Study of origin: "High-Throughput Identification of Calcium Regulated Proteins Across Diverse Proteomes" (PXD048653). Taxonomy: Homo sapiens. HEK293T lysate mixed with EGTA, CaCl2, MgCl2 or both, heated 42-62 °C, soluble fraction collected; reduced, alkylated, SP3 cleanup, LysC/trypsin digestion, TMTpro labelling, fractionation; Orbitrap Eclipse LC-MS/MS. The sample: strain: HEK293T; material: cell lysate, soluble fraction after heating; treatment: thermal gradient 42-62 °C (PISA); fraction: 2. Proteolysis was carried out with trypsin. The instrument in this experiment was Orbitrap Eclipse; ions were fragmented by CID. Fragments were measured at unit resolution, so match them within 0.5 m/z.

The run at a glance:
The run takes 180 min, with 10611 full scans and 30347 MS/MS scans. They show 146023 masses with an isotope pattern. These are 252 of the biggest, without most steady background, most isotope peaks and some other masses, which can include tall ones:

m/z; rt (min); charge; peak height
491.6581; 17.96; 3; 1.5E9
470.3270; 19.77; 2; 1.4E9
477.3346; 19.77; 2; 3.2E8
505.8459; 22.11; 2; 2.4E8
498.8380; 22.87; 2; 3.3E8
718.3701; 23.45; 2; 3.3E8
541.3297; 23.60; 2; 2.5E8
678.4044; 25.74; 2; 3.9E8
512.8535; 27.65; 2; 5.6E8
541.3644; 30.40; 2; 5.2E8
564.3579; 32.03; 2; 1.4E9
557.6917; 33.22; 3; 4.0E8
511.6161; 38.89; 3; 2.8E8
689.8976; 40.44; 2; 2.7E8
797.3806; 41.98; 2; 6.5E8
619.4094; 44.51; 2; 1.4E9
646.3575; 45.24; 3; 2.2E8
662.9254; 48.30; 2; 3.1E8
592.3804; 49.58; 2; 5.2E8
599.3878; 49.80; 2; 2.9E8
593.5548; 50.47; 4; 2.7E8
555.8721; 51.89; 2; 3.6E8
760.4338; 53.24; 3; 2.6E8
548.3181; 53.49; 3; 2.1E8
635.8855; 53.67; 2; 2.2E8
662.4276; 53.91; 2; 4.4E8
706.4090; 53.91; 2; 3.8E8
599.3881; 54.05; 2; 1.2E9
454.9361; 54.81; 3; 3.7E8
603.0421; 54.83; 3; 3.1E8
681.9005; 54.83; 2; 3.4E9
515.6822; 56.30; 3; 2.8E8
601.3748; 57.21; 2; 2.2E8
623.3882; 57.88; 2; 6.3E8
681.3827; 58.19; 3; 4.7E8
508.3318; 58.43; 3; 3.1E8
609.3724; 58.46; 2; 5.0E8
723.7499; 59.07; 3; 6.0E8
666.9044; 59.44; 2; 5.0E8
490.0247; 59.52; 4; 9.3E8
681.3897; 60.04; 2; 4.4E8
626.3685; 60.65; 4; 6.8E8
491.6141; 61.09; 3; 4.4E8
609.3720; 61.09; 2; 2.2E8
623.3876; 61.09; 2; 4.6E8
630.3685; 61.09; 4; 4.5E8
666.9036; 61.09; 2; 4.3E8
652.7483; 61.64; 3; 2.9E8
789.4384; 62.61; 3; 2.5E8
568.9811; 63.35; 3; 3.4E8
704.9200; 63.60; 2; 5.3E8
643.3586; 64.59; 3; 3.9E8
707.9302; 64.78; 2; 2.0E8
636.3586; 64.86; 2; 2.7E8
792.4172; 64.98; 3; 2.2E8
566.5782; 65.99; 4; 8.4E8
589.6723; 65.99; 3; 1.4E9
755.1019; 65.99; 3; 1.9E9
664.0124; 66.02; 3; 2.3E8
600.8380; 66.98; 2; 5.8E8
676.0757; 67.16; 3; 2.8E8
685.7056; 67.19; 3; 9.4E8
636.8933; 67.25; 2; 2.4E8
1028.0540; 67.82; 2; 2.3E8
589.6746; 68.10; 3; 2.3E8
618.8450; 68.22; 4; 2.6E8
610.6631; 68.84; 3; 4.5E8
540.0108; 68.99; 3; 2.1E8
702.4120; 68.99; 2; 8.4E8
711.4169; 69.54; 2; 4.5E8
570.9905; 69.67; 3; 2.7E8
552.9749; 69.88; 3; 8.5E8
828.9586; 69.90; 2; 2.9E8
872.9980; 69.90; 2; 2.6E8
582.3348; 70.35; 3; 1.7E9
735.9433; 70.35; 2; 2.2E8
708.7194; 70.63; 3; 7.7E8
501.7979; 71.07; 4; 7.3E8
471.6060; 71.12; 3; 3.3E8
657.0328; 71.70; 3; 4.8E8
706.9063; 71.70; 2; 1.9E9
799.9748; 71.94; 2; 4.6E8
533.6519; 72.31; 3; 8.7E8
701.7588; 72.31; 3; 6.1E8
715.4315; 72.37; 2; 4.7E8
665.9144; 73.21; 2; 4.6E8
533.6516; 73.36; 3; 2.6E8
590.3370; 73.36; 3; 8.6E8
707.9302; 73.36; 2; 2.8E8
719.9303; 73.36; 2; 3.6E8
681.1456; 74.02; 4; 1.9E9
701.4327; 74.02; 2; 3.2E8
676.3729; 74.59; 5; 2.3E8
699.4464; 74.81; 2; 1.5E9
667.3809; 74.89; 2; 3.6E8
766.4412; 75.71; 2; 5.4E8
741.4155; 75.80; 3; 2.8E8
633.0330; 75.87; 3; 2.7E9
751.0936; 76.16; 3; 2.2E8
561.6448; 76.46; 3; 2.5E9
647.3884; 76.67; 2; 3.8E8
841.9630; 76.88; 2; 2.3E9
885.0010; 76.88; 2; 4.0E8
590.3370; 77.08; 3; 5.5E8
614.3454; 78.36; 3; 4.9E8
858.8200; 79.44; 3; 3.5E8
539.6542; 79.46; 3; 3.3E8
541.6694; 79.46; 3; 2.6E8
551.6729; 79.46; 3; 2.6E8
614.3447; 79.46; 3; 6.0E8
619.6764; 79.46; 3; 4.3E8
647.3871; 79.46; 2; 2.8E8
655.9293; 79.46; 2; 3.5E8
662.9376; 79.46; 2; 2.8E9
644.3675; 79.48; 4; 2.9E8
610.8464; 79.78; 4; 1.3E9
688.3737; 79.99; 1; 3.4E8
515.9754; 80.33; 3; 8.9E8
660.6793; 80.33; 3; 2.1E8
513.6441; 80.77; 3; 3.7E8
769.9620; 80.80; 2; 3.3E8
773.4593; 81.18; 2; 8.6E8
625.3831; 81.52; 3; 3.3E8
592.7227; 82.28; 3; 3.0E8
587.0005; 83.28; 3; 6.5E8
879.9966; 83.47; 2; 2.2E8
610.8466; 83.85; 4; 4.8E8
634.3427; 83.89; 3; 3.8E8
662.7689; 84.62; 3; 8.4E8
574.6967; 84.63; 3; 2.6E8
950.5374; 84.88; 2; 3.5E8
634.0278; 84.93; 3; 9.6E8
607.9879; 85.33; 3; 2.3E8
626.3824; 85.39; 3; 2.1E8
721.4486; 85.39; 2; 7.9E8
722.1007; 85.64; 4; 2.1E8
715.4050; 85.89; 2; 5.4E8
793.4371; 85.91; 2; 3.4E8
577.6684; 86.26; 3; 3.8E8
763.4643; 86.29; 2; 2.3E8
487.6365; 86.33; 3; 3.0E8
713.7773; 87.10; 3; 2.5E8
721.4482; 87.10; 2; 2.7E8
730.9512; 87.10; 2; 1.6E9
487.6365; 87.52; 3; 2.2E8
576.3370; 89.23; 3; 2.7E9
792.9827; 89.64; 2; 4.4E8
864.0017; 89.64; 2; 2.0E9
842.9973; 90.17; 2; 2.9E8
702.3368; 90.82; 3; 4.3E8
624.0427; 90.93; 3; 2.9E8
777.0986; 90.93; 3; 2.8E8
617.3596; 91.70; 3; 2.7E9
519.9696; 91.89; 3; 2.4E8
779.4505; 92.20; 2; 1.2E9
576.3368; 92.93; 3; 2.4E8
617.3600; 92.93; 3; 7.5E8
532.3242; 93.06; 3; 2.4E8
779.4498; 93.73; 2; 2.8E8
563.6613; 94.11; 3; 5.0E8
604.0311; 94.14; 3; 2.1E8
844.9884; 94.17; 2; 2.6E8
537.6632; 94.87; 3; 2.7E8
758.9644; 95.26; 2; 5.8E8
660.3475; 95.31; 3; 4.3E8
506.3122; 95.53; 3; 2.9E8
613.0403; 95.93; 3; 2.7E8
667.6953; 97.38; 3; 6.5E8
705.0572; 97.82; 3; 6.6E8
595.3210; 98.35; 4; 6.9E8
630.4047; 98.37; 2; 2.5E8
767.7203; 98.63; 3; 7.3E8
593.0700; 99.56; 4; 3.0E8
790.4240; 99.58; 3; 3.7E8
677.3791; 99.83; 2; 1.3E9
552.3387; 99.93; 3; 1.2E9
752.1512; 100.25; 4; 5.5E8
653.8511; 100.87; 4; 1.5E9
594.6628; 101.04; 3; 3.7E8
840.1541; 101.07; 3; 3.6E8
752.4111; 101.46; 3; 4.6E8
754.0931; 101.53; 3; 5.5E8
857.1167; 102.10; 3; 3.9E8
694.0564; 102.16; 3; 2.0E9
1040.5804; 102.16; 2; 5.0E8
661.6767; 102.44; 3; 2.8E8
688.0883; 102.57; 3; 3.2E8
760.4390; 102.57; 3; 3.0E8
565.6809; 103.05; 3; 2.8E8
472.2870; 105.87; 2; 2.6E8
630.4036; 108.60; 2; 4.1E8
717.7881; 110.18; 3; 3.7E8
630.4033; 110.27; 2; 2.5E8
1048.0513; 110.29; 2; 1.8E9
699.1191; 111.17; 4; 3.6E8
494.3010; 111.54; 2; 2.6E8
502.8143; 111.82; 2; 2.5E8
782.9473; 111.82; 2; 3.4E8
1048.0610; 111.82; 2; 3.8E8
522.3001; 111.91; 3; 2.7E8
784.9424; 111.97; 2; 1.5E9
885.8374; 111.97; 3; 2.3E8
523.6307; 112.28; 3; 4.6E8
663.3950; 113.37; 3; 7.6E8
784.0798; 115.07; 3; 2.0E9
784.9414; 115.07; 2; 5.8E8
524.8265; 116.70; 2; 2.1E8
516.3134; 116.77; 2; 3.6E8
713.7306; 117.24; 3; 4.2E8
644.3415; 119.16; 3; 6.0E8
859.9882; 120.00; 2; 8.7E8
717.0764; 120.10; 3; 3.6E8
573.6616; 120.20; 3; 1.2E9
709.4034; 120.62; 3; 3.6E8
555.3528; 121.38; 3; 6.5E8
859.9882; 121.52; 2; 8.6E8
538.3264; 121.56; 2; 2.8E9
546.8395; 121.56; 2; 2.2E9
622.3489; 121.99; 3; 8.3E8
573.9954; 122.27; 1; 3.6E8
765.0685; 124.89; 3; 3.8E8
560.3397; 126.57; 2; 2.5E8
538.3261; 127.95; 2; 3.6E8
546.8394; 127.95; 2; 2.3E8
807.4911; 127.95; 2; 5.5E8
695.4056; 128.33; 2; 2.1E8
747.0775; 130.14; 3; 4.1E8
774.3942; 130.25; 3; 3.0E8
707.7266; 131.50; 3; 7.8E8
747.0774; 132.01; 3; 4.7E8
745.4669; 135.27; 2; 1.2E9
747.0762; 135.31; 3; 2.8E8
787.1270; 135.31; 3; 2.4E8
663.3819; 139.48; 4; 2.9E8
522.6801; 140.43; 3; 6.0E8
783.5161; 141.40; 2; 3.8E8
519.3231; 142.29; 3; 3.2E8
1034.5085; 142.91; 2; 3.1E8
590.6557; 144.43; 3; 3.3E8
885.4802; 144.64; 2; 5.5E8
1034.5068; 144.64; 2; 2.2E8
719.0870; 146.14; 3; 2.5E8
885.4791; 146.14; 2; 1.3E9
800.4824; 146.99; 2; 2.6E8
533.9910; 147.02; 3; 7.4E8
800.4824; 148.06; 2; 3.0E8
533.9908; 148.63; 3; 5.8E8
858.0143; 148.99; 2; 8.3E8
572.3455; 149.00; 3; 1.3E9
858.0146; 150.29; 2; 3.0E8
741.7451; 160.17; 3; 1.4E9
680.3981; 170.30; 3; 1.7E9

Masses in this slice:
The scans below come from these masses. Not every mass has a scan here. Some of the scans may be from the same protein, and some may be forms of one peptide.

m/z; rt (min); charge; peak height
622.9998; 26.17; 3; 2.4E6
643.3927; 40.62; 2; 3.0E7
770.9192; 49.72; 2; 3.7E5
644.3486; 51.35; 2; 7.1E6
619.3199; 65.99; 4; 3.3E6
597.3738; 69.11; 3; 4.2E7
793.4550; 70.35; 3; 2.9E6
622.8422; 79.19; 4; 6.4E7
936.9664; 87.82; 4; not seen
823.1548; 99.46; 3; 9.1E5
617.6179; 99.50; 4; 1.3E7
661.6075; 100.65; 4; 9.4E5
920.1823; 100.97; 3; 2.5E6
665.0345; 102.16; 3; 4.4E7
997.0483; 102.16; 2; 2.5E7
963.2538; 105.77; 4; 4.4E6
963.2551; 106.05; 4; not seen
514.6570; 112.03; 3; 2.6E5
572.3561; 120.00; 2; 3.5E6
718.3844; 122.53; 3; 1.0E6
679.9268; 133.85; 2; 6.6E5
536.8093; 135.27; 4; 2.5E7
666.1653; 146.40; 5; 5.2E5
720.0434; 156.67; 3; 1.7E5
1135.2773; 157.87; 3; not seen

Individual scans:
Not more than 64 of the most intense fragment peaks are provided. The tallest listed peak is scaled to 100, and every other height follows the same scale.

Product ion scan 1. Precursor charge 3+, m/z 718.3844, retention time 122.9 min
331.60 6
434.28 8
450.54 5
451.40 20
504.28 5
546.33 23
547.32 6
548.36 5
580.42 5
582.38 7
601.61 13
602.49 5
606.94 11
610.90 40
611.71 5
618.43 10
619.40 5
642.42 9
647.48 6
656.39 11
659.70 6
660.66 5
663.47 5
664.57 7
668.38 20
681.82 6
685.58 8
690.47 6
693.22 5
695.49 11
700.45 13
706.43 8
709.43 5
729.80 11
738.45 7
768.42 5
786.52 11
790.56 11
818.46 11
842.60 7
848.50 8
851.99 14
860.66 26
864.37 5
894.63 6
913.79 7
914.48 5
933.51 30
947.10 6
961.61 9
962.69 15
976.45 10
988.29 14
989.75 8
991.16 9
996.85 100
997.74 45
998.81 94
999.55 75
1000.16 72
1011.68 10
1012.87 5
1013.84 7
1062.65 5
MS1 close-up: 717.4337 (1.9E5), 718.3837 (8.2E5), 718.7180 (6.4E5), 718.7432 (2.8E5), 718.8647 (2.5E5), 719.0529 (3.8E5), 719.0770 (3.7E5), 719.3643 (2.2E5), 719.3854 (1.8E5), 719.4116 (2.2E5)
Matched peaks: no ion series assigned
Assignment: no peptide assigned

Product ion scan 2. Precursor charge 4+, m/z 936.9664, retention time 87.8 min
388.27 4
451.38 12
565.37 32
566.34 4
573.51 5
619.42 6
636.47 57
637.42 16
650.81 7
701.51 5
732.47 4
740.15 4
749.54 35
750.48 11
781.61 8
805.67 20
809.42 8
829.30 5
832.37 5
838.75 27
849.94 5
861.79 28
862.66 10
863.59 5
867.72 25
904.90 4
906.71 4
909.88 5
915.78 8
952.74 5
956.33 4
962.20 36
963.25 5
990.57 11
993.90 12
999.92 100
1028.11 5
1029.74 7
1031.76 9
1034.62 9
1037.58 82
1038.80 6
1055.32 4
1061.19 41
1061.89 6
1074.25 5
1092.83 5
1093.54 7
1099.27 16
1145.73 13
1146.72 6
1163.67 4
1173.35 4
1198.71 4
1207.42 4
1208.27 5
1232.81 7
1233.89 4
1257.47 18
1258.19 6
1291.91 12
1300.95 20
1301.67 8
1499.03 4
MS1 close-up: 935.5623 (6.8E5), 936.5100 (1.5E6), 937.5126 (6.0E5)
Matched peaks: 451.38 [y1 +K[TMTpro]] | 565.37 [y2 +N] | 636.47 [y3 +A] | 749.54 [y4 +I] | 862.66 [y5 +L] | 1145.73 [y8 +PDA] | 1232.81 [y9 +S] | 1034.62 [b7] | 1163.67 [b8 +E] | 701.51 [b10 2+ +HT] | 781.61 [b11 2+ +C[Carbamidomethyl]] | 805.67 [b18 3+] | 1257.47 [b19 2+ +V] | 838.75 [b19 3+] | 1300.95 [b20 2+ +S] | 867.72 [b20 3+] | 962.20 [b23 3+ +PDA] | 999.92 [b24 3+ +L] | 1037.58 [b25 3+ +I] | 1061.19 [b26 3+ +A] | 1099.27 [b27 3+ +N] | 619.42 [y3-NH3] | 732.47 [y4-NH3] | 1198.71 [b18-H2O 2+] | 861.79 [y20 3+ or b20-H2O 3+] | 1291.91 [y20 2+ or b20-H2O 2+] | 566.34 [y2 isotope] | 637.42 [y3 isotope] | 750.48 [y4 isotope] | 863.59 [y5 isotope] | 1146.72 [y8 isotope] | 1233.89 [y9 isotope]
Assignment: [TMTpro]-TALLESDEHTC[Carbamidomethyl]PTC[Carbamidomethyl]HQNDVSPDALIANK[TMTpro] (prob. 99%)
From: E3 ubiquitin-protein ligase RBBP6 (RBBP6, Q7Z6E9)

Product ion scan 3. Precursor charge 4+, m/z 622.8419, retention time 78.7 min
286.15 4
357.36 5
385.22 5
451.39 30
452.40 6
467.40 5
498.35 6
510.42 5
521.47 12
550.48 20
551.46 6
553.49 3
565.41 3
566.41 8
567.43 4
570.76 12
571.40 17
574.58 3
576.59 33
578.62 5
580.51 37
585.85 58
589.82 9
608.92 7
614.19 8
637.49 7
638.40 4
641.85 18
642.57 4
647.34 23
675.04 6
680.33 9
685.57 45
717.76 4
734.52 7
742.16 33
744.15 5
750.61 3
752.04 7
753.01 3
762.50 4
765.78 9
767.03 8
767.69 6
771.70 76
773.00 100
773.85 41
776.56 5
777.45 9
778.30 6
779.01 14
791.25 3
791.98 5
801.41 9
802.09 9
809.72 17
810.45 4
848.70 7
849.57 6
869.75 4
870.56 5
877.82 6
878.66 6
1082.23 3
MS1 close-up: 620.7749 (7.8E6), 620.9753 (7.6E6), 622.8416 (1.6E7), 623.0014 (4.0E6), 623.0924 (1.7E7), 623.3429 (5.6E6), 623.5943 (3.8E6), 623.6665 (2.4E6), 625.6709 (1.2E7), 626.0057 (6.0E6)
Matched peaks: no ion series assigned
Assignment: no reliable match

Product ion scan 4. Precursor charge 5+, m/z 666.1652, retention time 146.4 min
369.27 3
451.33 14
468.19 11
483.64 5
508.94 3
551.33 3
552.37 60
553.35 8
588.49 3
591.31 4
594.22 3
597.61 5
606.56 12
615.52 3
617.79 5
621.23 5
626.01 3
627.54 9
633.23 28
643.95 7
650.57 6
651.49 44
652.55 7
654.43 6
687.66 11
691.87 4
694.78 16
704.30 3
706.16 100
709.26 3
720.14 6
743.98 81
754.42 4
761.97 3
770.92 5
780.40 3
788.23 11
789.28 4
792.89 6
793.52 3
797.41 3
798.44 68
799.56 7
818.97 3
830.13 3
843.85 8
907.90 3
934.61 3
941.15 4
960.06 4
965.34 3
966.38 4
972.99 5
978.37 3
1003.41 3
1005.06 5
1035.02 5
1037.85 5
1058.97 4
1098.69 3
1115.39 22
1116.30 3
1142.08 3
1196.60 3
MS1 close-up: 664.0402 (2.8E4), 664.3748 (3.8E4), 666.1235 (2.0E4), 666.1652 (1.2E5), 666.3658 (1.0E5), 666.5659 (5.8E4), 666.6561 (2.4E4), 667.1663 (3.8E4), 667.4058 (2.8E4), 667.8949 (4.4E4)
Matched peaks: 451.33 [y1 +K[TMTpro]] | 552.37 [y2 +T] | 651.49 [y3 +V] | 798.44 [y4 +F] | 468.19 [y5 2+ +H] | 1098.69 [y6 +Y] | 788.23 [y16 3+] | 627.54 [b5 2+] | 1115.39 [b13 2+] | 743.98 [b13 3+] | 1196.60 [b14 2+ +Y] | 606.56 [y7 2+ or b9 3+] | 553.35 [y2 isotope] | 652.55 [y3 isotope] | 799.56 [y4 isotope]
Assignment: [TMTpro]-K[TMTpro]VEQC[Carbamidomethyl]RDEYLADLYHFVTK[TMTpro] (prob. 99%)
From: Bargin (BARGIN, Q6ZT62) (or a close relative)

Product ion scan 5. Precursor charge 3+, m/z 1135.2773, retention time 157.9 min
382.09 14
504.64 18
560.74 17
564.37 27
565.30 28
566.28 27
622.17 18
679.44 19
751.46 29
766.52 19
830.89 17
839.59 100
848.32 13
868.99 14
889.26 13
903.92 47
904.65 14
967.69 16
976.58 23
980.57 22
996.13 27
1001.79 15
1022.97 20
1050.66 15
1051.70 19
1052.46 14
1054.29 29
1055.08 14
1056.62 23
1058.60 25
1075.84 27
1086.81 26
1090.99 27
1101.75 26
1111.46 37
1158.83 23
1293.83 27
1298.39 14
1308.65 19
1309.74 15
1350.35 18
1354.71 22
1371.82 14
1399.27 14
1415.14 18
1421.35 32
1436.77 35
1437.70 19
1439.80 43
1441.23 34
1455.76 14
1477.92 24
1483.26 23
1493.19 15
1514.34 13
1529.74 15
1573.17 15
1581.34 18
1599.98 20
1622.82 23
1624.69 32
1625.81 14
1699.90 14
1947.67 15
Matched peaks: 564.37 [y2 +IK[TMTpro]] | 679.44 [y3 +D] | 766.52 [y4 +S] | 565.30 [y7 2+ +PEH] | 622.17 [y8 2+ +I] | 1371.82 [y9 +E] | 1493.19 [y23 2+] | 751.46 [b4] | 980.57 [b6 +TQ] | 1051.70 [b7 +A] | 1308.65 [b9 +QE] | 1436.77 [b10 +Q] | 839.59 [b12 2+ +QI] | 903.92 [b13 2+ +E] | 1309.74 [b9 isotope] | 1437.70 [b10 isotope]
Assignment: [TMTpro]-DAFITQAQEQQIELLEIPEHSDIK[TMTpro] (prob. 99%)
From: CWF19-like protein 1 (CWF19L1, Q69YN2)

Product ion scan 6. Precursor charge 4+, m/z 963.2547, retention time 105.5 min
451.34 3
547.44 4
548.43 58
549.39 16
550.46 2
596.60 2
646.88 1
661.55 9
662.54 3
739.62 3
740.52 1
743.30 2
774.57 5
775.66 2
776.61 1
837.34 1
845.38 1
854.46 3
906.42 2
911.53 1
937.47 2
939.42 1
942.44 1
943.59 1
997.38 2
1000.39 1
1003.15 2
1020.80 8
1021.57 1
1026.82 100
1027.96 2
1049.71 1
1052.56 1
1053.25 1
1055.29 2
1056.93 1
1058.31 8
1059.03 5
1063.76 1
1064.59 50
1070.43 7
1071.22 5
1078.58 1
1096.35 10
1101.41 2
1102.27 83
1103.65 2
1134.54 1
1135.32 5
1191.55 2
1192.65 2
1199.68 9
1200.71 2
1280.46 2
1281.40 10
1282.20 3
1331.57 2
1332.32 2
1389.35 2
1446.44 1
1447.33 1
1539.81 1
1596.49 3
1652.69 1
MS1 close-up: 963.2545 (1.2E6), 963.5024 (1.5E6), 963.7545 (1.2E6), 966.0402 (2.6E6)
Matched peaks: 451.34 [y1 +K[TMTpro]] | 548.43 [y2 +P] | 661.55 [y3 +I] | 774.57 [y4 +L] | 1070.43 [b14 2+] | 549.39 [y2 isotope] | 662.54 [y3 isotope] | 775.66 [y4 isotope]
Assignment: [TMTpro]-AADC[Carbamidomethyl]DLQITNAQTK[TMTpro]EEYTDDNALIPK[TMTpro] (prob. 99%)
From: E3 ubiquitin-protein ligase RBBP6 (RBBP6, Q7Z6E9)

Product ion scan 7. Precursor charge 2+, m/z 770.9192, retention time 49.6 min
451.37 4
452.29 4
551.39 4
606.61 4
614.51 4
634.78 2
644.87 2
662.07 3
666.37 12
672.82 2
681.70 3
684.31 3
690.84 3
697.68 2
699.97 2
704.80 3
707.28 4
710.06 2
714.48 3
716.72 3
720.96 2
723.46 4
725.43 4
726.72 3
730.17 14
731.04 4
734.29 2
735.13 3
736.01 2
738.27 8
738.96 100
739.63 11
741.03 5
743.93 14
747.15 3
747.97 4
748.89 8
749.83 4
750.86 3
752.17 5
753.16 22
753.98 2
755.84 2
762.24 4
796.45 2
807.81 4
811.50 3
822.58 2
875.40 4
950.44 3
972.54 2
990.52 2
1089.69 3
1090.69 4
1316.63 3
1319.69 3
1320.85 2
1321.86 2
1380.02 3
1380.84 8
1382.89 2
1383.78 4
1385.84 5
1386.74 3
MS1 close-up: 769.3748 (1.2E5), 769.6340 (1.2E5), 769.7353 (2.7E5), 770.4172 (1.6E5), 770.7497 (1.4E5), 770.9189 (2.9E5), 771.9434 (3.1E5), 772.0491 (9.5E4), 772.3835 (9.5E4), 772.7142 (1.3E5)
Matched peaks: 451.37 [y1 +K[TMTpro]] | 614.51 [y2 +Y] | 875.40 [y4 +NM[Oxidation]] | 990.52 [y5 +D] | 1089.69 [y6 +V] | 452.29 [b1 +[TMTpro]-F] | 551.39 [b2 +V] | 666.37 [b3 +D] | 1090.69 [b6 +NM[Oxidation]Y] | 972.54 [y5-H2O]
Assignment: [TMTpro]-FVDNM[Oxidation]YK[TMTpro] (prob. 90%)
From: G-patch domain and KOW motifs-containing protein (GPKOW, Q92917)

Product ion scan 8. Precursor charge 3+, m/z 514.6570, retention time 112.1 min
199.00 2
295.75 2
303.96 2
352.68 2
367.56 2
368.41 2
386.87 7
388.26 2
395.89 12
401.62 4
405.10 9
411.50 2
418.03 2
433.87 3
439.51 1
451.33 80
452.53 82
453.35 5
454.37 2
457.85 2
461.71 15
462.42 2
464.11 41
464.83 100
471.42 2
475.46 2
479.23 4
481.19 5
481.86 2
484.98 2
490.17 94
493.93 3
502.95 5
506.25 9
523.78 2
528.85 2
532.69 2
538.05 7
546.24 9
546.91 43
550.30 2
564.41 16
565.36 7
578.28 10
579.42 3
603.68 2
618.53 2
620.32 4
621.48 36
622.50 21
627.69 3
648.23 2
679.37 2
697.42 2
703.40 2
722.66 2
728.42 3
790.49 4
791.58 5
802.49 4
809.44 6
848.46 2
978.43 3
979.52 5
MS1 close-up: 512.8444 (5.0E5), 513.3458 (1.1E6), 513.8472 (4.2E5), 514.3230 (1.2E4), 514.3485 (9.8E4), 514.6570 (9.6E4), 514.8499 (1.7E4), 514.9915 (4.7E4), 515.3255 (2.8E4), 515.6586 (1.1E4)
Matched peaks: 451.33 [y1 +K[TMTpro]] | 564.41 [y2 +L] | 621.48 [y3 +G] | 620.32 [b3 +[TMTpro]-AML] | 405.10 [b5 2+ +TS] | 978.43 [b7 +LG] | 490.17 [b7 2+] | 790.49 [b5-H2O] | 395.89 [b5-H2O 2+] | 452.53 [b6-H2O 2+] | 479.23 [a2] | 461.71 [y6 2+ or b6 2+] | 546.24 [b8 2+ or y2-H2O] | 565.36 [y2 isotope]
Assignment: [TMTpro]-AMLTSLGLK[TMTpro] (prob. 99%)
From: CAP-Gly domain-containing linker protein 4 (CLIP4, Q8N3C7)

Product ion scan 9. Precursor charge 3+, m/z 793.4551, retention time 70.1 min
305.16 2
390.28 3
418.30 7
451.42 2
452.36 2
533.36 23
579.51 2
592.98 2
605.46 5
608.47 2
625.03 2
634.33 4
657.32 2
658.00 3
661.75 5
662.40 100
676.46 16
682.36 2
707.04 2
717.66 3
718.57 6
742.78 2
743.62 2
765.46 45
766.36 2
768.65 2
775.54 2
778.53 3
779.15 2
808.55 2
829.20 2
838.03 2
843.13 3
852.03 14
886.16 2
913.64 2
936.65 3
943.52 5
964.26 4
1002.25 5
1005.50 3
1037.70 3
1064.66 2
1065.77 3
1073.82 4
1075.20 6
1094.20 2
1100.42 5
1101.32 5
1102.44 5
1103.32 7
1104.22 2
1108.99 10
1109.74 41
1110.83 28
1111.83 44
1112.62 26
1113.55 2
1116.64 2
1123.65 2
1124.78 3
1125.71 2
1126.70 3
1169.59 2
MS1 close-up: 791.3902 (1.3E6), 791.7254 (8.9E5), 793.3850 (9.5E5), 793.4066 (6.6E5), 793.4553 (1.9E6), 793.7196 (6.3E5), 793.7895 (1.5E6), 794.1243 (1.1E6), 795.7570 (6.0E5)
Matched peaks: 451.42 [y1 +K[TMTpro]] | 676.46 [y3 +PQ] | 1108.99 [y4 +K[TMTpro]] | 718.57 [y7 2+ +PET] | 964.26 [y11 2+] | 682.36 [b3 +[TMTpro]-FTE] | 943.52 [b5 +NF] | 1169.59 [b7 +PE] | 852.03 [b9 2+ +TK[TMTpro]]
Assignment: [TMTpro]-FTENFPETK[TMTpro]PQK[TMTpro] (prob. 90%)
From: Angiogenic factor with G patch and FHA domains 1 (AGGF1, Q8N302)

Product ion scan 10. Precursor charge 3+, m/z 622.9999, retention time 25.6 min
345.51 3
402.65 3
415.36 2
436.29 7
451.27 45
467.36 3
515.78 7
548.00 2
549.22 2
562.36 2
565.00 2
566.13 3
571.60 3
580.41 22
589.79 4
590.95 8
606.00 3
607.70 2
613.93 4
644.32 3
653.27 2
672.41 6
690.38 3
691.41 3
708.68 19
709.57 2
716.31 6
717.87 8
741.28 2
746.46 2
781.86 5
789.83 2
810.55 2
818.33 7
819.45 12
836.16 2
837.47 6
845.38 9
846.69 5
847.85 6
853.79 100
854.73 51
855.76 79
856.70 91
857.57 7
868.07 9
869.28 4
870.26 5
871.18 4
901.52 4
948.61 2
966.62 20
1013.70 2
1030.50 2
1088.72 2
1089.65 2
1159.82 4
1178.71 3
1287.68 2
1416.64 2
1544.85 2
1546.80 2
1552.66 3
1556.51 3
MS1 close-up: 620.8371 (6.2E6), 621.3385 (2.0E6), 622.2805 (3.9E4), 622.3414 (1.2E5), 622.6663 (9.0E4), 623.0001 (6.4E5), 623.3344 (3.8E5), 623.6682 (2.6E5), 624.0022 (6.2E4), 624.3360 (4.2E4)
Matched peaks: 451.27 [y1 +K[TMTpro]] | 580.41 [y2 +E] | 837.47 [y4 +EQ] | 966.62 [y5 +E] | 1178.71 [y7 +PD] | 589.79 [y7 2+] | 716.31 [y9 2+ +PR] | 436.29 [b1 +[TMTpro]-M] | 901.52 [b5] | 1030.50 [b6 +E] | 515.78 [b6 2+] | 1287.68 [b8 +EQ] | 644.32 [b8 2+] | 1416.64 [b9 +E] | 690.38 [y3-H2O] | 691.41 [y3-NH3] | 819.45 [y4-H2O] | 948.61 [y5-H2O] | 672.41 [b3-NH3] | 708.68 [y3 or b9 2+]
Assignment: [TMTpro]-MPRPDEEQEK[TMTpro] (prob. 99%)
From: G-patch domain and KOW motifs-containing protein (GPKOW, Q92917)

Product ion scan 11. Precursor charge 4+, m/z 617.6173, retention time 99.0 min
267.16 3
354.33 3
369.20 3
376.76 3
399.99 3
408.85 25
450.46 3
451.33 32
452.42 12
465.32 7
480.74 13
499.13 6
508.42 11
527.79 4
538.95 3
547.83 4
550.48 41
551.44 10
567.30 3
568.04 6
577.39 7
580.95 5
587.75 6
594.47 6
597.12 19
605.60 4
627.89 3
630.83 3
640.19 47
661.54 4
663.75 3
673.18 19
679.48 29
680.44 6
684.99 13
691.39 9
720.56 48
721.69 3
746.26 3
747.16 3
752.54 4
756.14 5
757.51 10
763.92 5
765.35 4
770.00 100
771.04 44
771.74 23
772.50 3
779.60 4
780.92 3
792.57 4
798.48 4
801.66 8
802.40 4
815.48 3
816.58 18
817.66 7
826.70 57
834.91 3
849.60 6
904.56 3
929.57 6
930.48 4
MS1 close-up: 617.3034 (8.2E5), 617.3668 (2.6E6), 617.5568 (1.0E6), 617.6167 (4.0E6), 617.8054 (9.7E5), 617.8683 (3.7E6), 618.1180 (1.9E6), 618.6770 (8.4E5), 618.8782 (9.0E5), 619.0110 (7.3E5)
Matched peaks: 451.33 [y1 +K[TMTpro]] | 550.48 [y2 +V] | 679.48 [y3 +E] | 816.58 [y4 +H] | 408.85 [y4 2+] | 929.57 [y5 +L] | 684.99 [b7 2+] | 720.56 [b8 2+ +A] | 770.00 [b9 2+ +V] | 826.70 [b10 2+ +L] | 597.12 [b11 3+ +H] | 640.19 [b12 3+ +E] | 673.18 [b13 3+ +V] | 452.42 [y1 isotope] | 551.44 [y2 isotope] | 680.44 [y3 isotope] | 817.66 [y4 isotope] | 930.48 [y5 isotope]
Assignment: [TMTpro]-K[TMTpro]MEGVTNAVLHEVK[TMTpro] (prob. 99%)
From: Alpha-ketoglutarate-dependent dioxygenase FTO (FTO, Q9C0B1)

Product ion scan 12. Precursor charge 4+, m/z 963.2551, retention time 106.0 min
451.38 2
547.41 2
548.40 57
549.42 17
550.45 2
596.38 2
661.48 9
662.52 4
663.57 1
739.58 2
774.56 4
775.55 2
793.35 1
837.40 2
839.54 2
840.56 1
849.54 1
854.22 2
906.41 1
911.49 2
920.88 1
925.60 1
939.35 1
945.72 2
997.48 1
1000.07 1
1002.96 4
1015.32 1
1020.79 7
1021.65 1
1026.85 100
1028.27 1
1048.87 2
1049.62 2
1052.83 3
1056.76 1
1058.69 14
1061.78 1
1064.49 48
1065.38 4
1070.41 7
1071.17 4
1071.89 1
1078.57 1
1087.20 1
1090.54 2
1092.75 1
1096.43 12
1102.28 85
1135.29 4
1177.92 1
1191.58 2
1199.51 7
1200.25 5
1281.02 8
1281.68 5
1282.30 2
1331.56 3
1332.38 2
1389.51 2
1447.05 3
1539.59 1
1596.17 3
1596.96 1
The same precursor as scan 6. Recurring here: that scan's b14 2+, y1, y2, y3 and y4.
Matched peaks: 451.38 [y1 +K[TMTpro]] | 548.40 [y2 +P] | 661.48 [y3 +I] | 774.56 [y4 +L] | 1191.58 [b8] | 854.22 [b13 2+] | 1070.41 [b14 2+ +K[TMTpro]] | 1199.51 [b16 2+ +EE] | 1281.02 [b17 2+ +Y] | 1331.56 [b18 2+ +T] | 549.42 [y2 isotope] | 662.52 [y3 isotope] | 775.55 [y4 isotope]
Assignment: [TMTpro]-AADC[Carbamidomethyl]DLQITNAQTK[TMTpro]EEYTDDNALIPK[TMTpro] (prob. 99%)
From: E3 ubiquitin-protein ligase RBBP6 (RBBP6, Q7Z6E9)

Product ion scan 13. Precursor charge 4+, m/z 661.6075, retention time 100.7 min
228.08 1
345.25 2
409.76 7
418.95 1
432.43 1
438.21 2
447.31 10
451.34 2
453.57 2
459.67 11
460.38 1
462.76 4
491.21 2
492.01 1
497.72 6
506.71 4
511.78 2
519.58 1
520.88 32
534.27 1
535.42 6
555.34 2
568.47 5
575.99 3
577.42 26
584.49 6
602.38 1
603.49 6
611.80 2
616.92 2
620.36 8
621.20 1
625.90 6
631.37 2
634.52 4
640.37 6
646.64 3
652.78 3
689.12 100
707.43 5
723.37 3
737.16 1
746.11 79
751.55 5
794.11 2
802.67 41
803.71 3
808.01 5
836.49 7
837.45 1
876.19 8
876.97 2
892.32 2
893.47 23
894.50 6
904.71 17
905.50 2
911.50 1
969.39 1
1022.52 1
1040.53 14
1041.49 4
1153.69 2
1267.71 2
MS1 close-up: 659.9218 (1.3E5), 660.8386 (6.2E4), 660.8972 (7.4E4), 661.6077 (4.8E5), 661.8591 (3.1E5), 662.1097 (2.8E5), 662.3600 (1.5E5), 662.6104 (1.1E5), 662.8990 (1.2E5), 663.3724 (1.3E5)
Matched peaks: 462.76 [y5 2+] | 575.99 [y7 2+ +LL] | 689.12 [y9 2+ +PE] | 459.67 [y9 3+] | 746.11 [y10 2+ +N] | 497.72 [y10 3+] | 802.67 [y11 2+ +L] | 535.42 [y11 3+] | 876.19 [y12 2+ +F] | 904.71 [y13 2+ +G] | 491.21 [b2 +[TMTpro]-GE] | 620.36 [b3 +E] | 707.43 [b4 +S] | 836.49 [b5 +E] | 893.47 [b6 +G] | 447.31 [b6 2+] | 1040.53 [b7 +F] | 520.88 [b7 2+] | 577.42 [b8 2+ +L] | 634.52 [b9 2+ +N] | 621.20 [b3 isotope] | 837.45 [b5 isotope] | 894.50 [b6 isotope] | 1041.49 [b7 isotope]
Assignment: [TMTpro]-GEESEGFLNPELLETSRK[TMTpro] (prob. 99%)
From: E3 ubiquitin-protein ligase RBBP6 (RBBP6, Q7Z6E9)

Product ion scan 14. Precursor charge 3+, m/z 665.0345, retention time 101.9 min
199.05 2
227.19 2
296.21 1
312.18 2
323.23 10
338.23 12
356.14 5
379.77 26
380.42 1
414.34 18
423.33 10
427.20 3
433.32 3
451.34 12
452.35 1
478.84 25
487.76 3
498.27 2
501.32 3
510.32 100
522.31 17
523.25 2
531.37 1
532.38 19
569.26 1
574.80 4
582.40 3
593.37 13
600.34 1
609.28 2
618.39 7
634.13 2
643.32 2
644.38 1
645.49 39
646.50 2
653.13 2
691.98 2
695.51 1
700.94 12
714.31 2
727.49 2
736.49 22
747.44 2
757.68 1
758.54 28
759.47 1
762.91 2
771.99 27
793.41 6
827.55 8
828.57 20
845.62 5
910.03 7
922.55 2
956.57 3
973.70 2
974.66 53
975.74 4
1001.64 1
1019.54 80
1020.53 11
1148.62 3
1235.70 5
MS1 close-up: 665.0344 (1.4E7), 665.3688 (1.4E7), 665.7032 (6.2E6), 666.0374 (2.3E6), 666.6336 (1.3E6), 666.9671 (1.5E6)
Matched peaks: 338.23 [y2 +YR] | 451.34 [y3 +L] | 522.31 [y4 +A] | 593.37 [y5 +A] | 793.41 [y7 +EA] | 922.55 [y8 +E] | 1019.54 [y9 +P] | 510.32 [y9 2+] | 1148.62 [y10 +E] | 574.80 [y10 2+] | 1235.70 [y11 +S] | 618.39 [y11 2+] | 532.38 [b2 +[TMTpro]-QV] | 645.49 [b3 +L] | 323.23 [b3 2+] | 758.54 [b4 +L] | 379.77 [b4 2+] | 845.62 [b5 +S] | 423.33 [b5 2+] | 974.66 [b6 +E] | 700.94 [b10 2+] | 736.49 [b11 2+ +A] | 910.03 [b14 2+ +ALY] | 501.32 [y9-H2O 2+] | 609.28 [y11-H2O 2+] | 827.55 [b5-H2O] | 956.57 [b6-H2O] | 771.99 [b12 2+ or y14-H2O 2+] | 828.57 [b5-NH3 or b13 2+] | 452.35 [y3 isotope] | 523.25 [y4 isotope] | 759.47 [b4 isotope] | 975.74 [b6 isotope] | 1020.53 [y9 isotope]
Assignment: [TMTpro]-QVLLSEPEEAAALYR (prob. 99%)
From: Acylamino-acid-releasing enzyme (APEH, P13798)

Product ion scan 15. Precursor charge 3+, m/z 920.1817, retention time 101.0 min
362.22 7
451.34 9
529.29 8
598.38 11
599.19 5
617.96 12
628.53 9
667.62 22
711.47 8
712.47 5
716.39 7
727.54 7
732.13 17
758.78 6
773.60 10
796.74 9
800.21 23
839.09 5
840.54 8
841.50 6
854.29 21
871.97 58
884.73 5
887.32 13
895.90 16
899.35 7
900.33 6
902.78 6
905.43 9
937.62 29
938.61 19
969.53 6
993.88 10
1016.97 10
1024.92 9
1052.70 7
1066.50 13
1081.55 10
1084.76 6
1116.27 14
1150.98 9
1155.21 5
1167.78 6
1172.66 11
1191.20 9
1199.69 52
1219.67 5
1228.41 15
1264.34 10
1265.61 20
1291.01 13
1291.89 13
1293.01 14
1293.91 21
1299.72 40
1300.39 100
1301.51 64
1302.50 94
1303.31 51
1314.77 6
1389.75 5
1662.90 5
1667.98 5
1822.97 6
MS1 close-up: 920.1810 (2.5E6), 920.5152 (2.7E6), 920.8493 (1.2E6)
Matched peaks: 529.29 [y4] | 628.53 [y5 +V] | 727.54 [y6 +V] | 840.54 [y7 +I] | 758.78 [y10 2+ +NEK[TMTpro]] | 895.90 [y12 2+ +NC[Carbamidomethyl]] | 993.88 [y14 2+ +PV] | 1150.98 [y17 2+ +PC[Carbamidomethyl]G] | 800.21 [y18 3+ +P] | 362.22 [b1 +[TMTpro]-G] | 716.39 [b4 +PPC[Carbamidomethyl]] | 773.60 [b5 +G] | 969.53 [b7 +PV] | 1016.97 [b13 2+] | 1293.01 [b18 2+] | 1219.67 [b17-H2O 2+] | 1066.50 [b8-NH3 or b14 2+]
Assignment: [TMTpro]-GPPC[Carbamidomethyl]GPVNC[Carbamidomethyl]NEK[TMTpro]IVVLLQR (prob. 90%)
From: Proteasome activator complex subunit 1 (PSME1, Q06323)

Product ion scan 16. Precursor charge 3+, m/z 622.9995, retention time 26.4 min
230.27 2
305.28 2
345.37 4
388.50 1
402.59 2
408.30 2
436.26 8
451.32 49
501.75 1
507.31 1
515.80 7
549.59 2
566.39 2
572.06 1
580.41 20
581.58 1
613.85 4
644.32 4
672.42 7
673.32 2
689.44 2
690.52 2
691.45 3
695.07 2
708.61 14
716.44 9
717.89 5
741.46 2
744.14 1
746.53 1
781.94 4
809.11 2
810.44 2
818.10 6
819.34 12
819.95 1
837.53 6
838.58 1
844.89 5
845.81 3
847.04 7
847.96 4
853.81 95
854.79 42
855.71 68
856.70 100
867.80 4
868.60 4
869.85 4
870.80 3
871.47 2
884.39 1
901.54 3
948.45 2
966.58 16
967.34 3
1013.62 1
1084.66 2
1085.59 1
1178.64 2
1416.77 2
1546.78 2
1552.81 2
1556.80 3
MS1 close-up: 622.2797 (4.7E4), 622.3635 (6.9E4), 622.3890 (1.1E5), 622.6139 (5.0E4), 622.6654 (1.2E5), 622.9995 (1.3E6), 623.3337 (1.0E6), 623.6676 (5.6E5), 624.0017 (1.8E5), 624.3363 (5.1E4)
The same precursor as scan 10. Shared peaks include scan 10's b8 2+, b9, y1, y2, y4, y5, y7 and y9 2+.
Matched peaks: 451.32 [y1 +K[TMTpro]] | 580.41 [y2 +E] | 708.61 [y3 +Q] | 837.53 [y4 +E] | 966.58 [y5 +E] | 1178.64 [y7 +PD] | 716.44 [y9 2+ +PR] | 436.26 [b1 +[TMTpro]-M] | 689.44 [b3 +PR] | 345.37 [b3 2+] | 901.54 [b5 +PD] | 515.80 [b6 2+ +E] | 644.32 [b8 2+ +EQ] | 1416.77 [b9 +E] | 691.45 [y3-NH3] | 948.45 [y5-H2O] | 672.42 [b3-NH3] | 408.30 [a1] | 581.58 [y2 isotope] | 673.32 [b3-NH3 isotope] | 838.58 [y4 isotope]
Assignment: [TMTpro]-MPRPDEEQEK[TMTpro] (prob. 99%)
From: G-patch domain and KOW motifs-containing protein (GPKOW, Q92917)

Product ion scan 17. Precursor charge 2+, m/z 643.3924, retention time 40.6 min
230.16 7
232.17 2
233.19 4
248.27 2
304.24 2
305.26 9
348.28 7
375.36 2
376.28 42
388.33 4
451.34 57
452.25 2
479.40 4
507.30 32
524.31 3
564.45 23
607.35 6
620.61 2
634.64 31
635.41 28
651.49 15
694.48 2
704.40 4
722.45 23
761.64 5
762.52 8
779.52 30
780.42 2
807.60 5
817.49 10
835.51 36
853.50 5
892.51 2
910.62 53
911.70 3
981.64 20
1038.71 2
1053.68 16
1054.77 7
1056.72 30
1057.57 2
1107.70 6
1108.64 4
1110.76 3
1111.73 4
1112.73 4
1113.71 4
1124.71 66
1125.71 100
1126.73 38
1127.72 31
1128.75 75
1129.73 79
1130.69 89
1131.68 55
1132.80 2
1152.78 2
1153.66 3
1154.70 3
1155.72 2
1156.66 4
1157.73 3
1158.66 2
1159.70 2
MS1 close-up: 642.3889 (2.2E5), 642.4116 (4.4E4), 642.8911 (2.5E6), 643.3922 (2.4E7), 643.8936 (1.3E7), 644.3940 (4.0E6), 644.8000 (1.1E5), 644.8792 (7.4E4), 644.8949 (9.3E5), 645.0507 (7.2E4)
Matched peaks: 451.34 [y1 +K[TMTpro]] | 564.45 [y2 +L] | 910.62 [y6] | 376.28 [b1 +[TMTpro]-A] | 651.49 [b4 +M[Oxidation]GA] | 722.45 [b5 +A] | 835.51 [b6 +L] | 704.40 [b5-H2O] | 817.49 [b6-H2O] | 348.28 [a1] | 807.60 [a6] | 634.64 [precursor-H2O 2+] | 452.25 [y1 isotope] | 911.70 [y6 isotope]
Assignment: [TMTpro]-AM[Oxidation]GAALK[TMTpro] (prob. 85%)
From: Isoform 2 of Proteolipid protein 2 (PLP2, Q04941-2)

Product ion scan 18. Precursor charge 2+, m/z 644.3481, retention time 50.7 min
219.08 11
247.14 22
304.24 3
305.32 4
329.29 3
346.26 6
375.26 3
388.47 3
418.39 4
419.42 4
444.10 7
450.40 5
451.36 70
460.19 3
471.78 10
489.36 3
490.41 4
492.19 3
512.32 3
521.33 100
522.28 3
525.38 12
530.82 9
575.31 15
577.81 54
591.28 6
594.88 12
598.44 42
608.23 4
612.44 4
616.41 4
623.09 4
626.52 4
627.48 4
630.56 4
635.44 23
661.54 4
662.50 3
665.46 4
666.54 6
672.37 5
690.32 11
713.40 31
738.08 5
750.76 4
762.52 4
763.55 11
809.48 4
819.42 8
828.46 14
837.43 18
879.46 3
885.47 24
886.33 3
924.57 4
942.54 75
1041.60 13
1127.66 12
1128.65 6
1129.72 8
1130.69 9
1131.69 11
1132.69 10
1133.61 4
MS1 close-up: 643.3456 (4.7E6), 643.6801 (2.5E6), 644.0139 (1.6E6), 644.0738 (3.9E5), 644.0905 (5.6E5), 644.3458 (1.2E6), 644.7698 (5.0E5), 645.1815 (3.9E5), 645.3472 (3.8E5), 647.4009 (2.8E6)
Matched peaks: 451.36 [y1 +K[TMTpro]] | 598.44 [y2 +F] | 713.40 [y3 +D] | 828.46 [y4 +D] | 885.47 [y5 +G] | 942.54 [y6 +G] | 471.78 [y6 2+] | 1041.60 [y7 +V] | 521.33 [y7 2+] | 594.88 [y8 2+ +F] | 247.14 [b2 +VF] | 346.26 [b3 +V] | 460.19 [b5 +GG] | 575.31 [b6 +D] | 690.32 [b7 +D] | 837.43 [b8 +F] | 924.57 [y6-H2O] | 672.37 [b7-H2O] | 819.42 [b8-H2O] | 219.08 [a2] | 375.26 [a4] | 635.44 [precursor-H2O 2+] | 886.33 [y5 isotope]
Assignment: VFVGGDDFK[TMTpro] (prob. 99%)
From: Inositol-3-phosphate synthase 1 (ISYNA1, Q9NPH2)

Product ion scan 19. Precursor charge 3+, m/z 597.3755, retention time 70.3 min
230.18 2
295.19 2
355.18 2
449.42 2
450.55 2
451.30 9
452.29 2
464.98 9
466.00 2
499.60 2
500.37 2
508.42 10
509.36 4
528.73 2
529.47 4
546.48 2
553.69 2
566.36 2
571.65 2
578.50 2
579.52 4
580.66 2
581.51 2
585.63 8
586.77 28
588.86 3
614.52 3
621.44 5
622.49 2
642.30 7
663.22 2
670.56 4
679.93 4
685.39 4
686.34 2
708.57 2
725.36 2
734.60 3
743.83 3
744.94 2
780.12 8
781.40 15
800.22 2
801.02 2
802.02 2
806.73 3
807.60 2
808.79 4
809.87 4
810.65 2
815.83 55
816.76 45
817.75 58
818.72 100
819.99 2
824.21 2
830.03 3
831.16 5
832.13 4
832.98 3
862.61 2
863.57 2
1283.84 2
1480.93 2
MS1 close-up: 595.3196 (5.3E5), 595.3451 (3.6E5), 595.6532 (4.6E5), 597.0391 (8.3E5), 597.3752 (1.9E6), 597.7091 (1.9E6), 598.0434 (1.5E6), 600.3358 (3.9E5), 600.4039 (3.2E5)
Matched peaks: 451.30 [y1 +K[TMTpro]] | 508.42 [y2 +G] | 621.44 [y3 +L] | 734.60 [y4 +I] | 862.61 [y5 +Q] | 464.98 [b6 2+] | 585.63 [b8 2+ +QI] | 685.39 [b4-NH3] | 781.40 [b5-H2O] | 452.29 [y1 isotope] | 509.36 [y2 isotope] | 622.49 [y3 isotope] | 686.34 [b4-NH3 isotope] | 863.57 [y5 isotope]
Assignment: [TMTpro]-AGRIPEQILGK[TMTpro] (prob. 90%)
From: Dual specificity mitogen-activated protein kinase kinase 1 (MAP2K1, Q02750)

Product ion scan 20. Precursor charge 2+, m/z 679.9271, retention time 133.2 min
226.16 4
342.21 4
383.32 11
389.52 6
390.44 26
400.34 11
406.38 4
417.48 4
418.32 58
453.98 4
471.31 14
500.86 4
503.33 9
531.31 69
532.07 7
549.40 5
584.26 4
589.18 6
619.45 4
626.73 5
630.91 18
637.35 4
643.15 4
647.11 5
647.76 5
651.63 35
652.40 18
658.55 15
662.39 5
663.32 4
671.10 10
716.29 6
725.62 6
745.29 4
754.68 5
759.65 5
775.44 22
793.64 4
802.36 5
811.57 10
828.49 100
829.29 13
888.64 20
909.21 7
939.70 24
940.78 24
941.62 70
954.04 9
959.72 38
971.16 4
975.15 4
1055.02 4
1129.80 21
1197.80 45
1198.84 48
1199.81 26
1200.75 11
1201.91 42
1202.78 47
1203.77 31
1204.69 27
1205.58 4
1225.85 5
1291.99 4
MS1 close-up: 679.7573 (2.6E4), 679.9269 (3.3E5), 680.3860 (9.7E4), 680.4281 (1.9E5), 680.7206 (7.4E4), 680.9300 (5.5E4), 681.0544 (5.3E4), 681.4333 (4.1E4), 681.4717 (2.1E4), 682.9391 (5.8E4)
Matched peaks: 400.34 [y4] | 471.31 [y5 +A] | 584.26 [y6 +L] | 828.49 [y8 +PF] | 941.62 [y9 +L] | 418.32 [b1 +[TMTpro]-L] | 531.31 [b2 +L] | 775.44 [b4 +PF] | 888.64 [b5 +L] | 959.72 [b6 +A] | 383.32 [y4-NH3] | 811.57 [y8-NH3] | 390.44 [a1] | 503.33 [a2] | 671.10 [precursor-H2O 2+]
Assignment: [TMTpro]-LLPFLAPGAR (prob. 98%)
From: Protein HGH1 homolog (HGH1, Q9BTY7)

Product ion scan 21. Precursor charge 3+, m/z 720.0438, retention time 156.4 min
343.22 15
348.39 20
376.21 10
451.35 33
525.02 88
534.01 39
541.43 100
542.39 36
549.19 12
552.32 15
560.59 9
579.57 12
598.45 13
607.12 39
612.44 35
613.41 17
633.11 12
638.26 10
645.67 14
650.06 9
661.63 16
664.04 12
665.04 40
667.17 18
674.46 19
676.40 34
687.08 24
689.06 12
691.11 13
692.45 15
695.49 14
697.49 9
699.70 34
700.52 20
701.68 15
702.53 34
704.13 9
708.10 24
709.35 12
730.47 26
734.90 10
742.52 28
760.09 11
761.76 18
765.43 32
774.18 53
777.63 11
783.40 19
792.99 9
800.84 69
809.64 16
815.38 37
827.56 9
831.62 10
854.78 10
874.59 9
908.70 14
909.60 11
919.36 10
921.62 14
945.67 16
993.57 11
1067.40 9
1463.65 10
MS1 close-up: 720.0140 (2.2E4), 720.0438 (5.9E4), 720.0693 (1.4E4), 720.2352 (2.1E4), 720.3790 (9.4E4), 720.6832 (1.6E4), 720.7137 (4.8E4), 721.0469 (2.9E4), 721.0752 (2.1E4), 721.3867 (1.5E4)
Matched peaks: 343.22 [y3 +PAR] | 541.43 [y5 +PT] | 612.44 [y6 +A] | 945.67 [y9 +DMS] | 761.76 [b4] | 534.01 [b7 2+ +FSA] | 665.04 [b9 2+ +FD] | 730.47 [b10 2+ +M] | 774.18 [b11 2+ +S] | 809.64 [b12 2+ +A] | 598.45 [b8-H2O 2+] | 800.84 [b12-H2O 2+] | 699.70 [y13 2+ or y7] | 908.70 [b5 or b14 2+] | 542.39 [y5 isotope] | 613.41 [y6 isotope]
Assignment: [TMTpro]-LTLEFSAFDMSAPTPAR (prob. 90%)
From: Ubiquitin-like modifier-activating enzyme ATG7 (ATG7, O95352)

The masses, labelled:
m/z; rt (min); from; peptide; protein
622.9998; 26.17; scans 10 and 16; [TMTpro]-MPRPDEEQEK[TMTpro]; GPKOW
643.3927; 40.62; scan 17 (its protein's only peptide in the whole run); [TMTpro]-AM[Oxidation]GAALK[TMTpro]; PLP2 (rests on one peptide)
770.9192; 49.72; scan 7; [TMTpro]-FVDNM[Oxidation]YK[TMTpro]; GPKOW
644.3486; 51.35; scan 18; VFVGGDDFK[TMTpro]; ISYNA1
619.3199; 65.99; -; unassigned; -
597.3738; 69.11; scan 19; [TMTpro]-AGRIPEQILGK[TMTpro]; MAP2K1
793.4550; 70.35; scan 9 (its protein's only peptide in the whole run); [TMTpro]-FTENFPETK[TMTpro]PQK[TMTpro]; AGGF1 (rests on one peptide)
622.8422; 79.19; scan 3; unassigned; -
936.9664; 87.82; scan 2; [TMTpro]-TALLESDEHTC[Carbamidomethyl]PTC[Carbamidomethyl]HQNDVSPDALIANK[TMTpro]; RBBP6
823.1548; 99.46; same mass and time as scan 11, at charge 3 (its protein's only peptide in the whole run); [TMTpro]-K[TMTpro]MEGVTNAVLHEVK[TMTpro]; FTO (rests on one peptide)
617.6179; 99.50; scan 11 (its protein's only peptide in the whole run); [TMTpro]-K[TMTpro]MEGVTNAVLHEVK[TMTpro]; FTO (rests on one peptide)
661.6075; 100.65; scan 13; [TMTpro]-GEESEGFLNPELLETSRK[TMTpro]; RBBP6
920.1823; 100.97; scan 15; [TMTpro]-GPPC[Carbamidomethyl]GPVNC[Carbamidomethyl]NEK[TMTpro]IVVLLQR; PSME1
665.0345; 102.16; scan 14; [TMTpro]-QVLLSEPEEAAALYR; APEH
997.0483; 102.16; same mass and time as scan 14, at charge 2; [TMTpro]-QVLLSEPEEAAALYR; APEH
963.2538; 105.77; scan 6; [TMTpro]-AADC[Carbamidomethyl]DLQITNAQTK[TMTpro]EEYTDDNALIPK[TMTpro]; RBBP6
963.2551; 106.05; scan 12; [TMTpro]-AADC[Carbamidomethyl]DLQITNAQTK[TMTpro]EEYTDDNALIPK[TMTpro]; RBBP6
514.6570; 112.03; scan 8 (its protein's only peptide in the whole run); [TMTpro]-AMLTSLGLK[TMTpro]; CLIP4 (rests on one peptide)
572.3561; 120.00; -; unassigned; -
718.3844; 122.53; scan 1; unassigned; -
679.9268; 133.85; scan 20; [TMTpro]-LLPFLAPGAR; HGH1
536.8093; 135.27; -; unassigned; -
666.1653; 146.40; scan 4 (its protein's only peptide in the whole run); [TMTpro]-K[TMTpro]VEQC[Carbamidomethyl]RDEYLADLYHFVTK[TMTpro]; BARGIN (or a close relative) (rests on one peptide)
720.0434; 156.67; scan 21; [TMTpro]-LTLEFSAFDMSAPTPAR; ATG7
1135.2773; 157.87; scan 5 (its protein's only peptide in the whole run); [TMTpro]-DAFITQAQEQQIELLEIPEHSDIK[TMTpro]; CWF19L1 (rests on one peptide)

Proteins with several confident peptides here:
- Scans 2, 6, 12 and 13: 3 peptides of E3 ubiquitin-protein ligase RBBP6 (RBBP6, Q7Z6E9). These scans cover residues 41-66, 286-313 and 942-959 of its 1792 residues.
- Scans 7, 10 and 16: 2 peptides of G-patch domain and KOW motifs-containing protein (GPKOW, Q92917). These scans cover residues 223-232 and 366-372 of its 476 residues.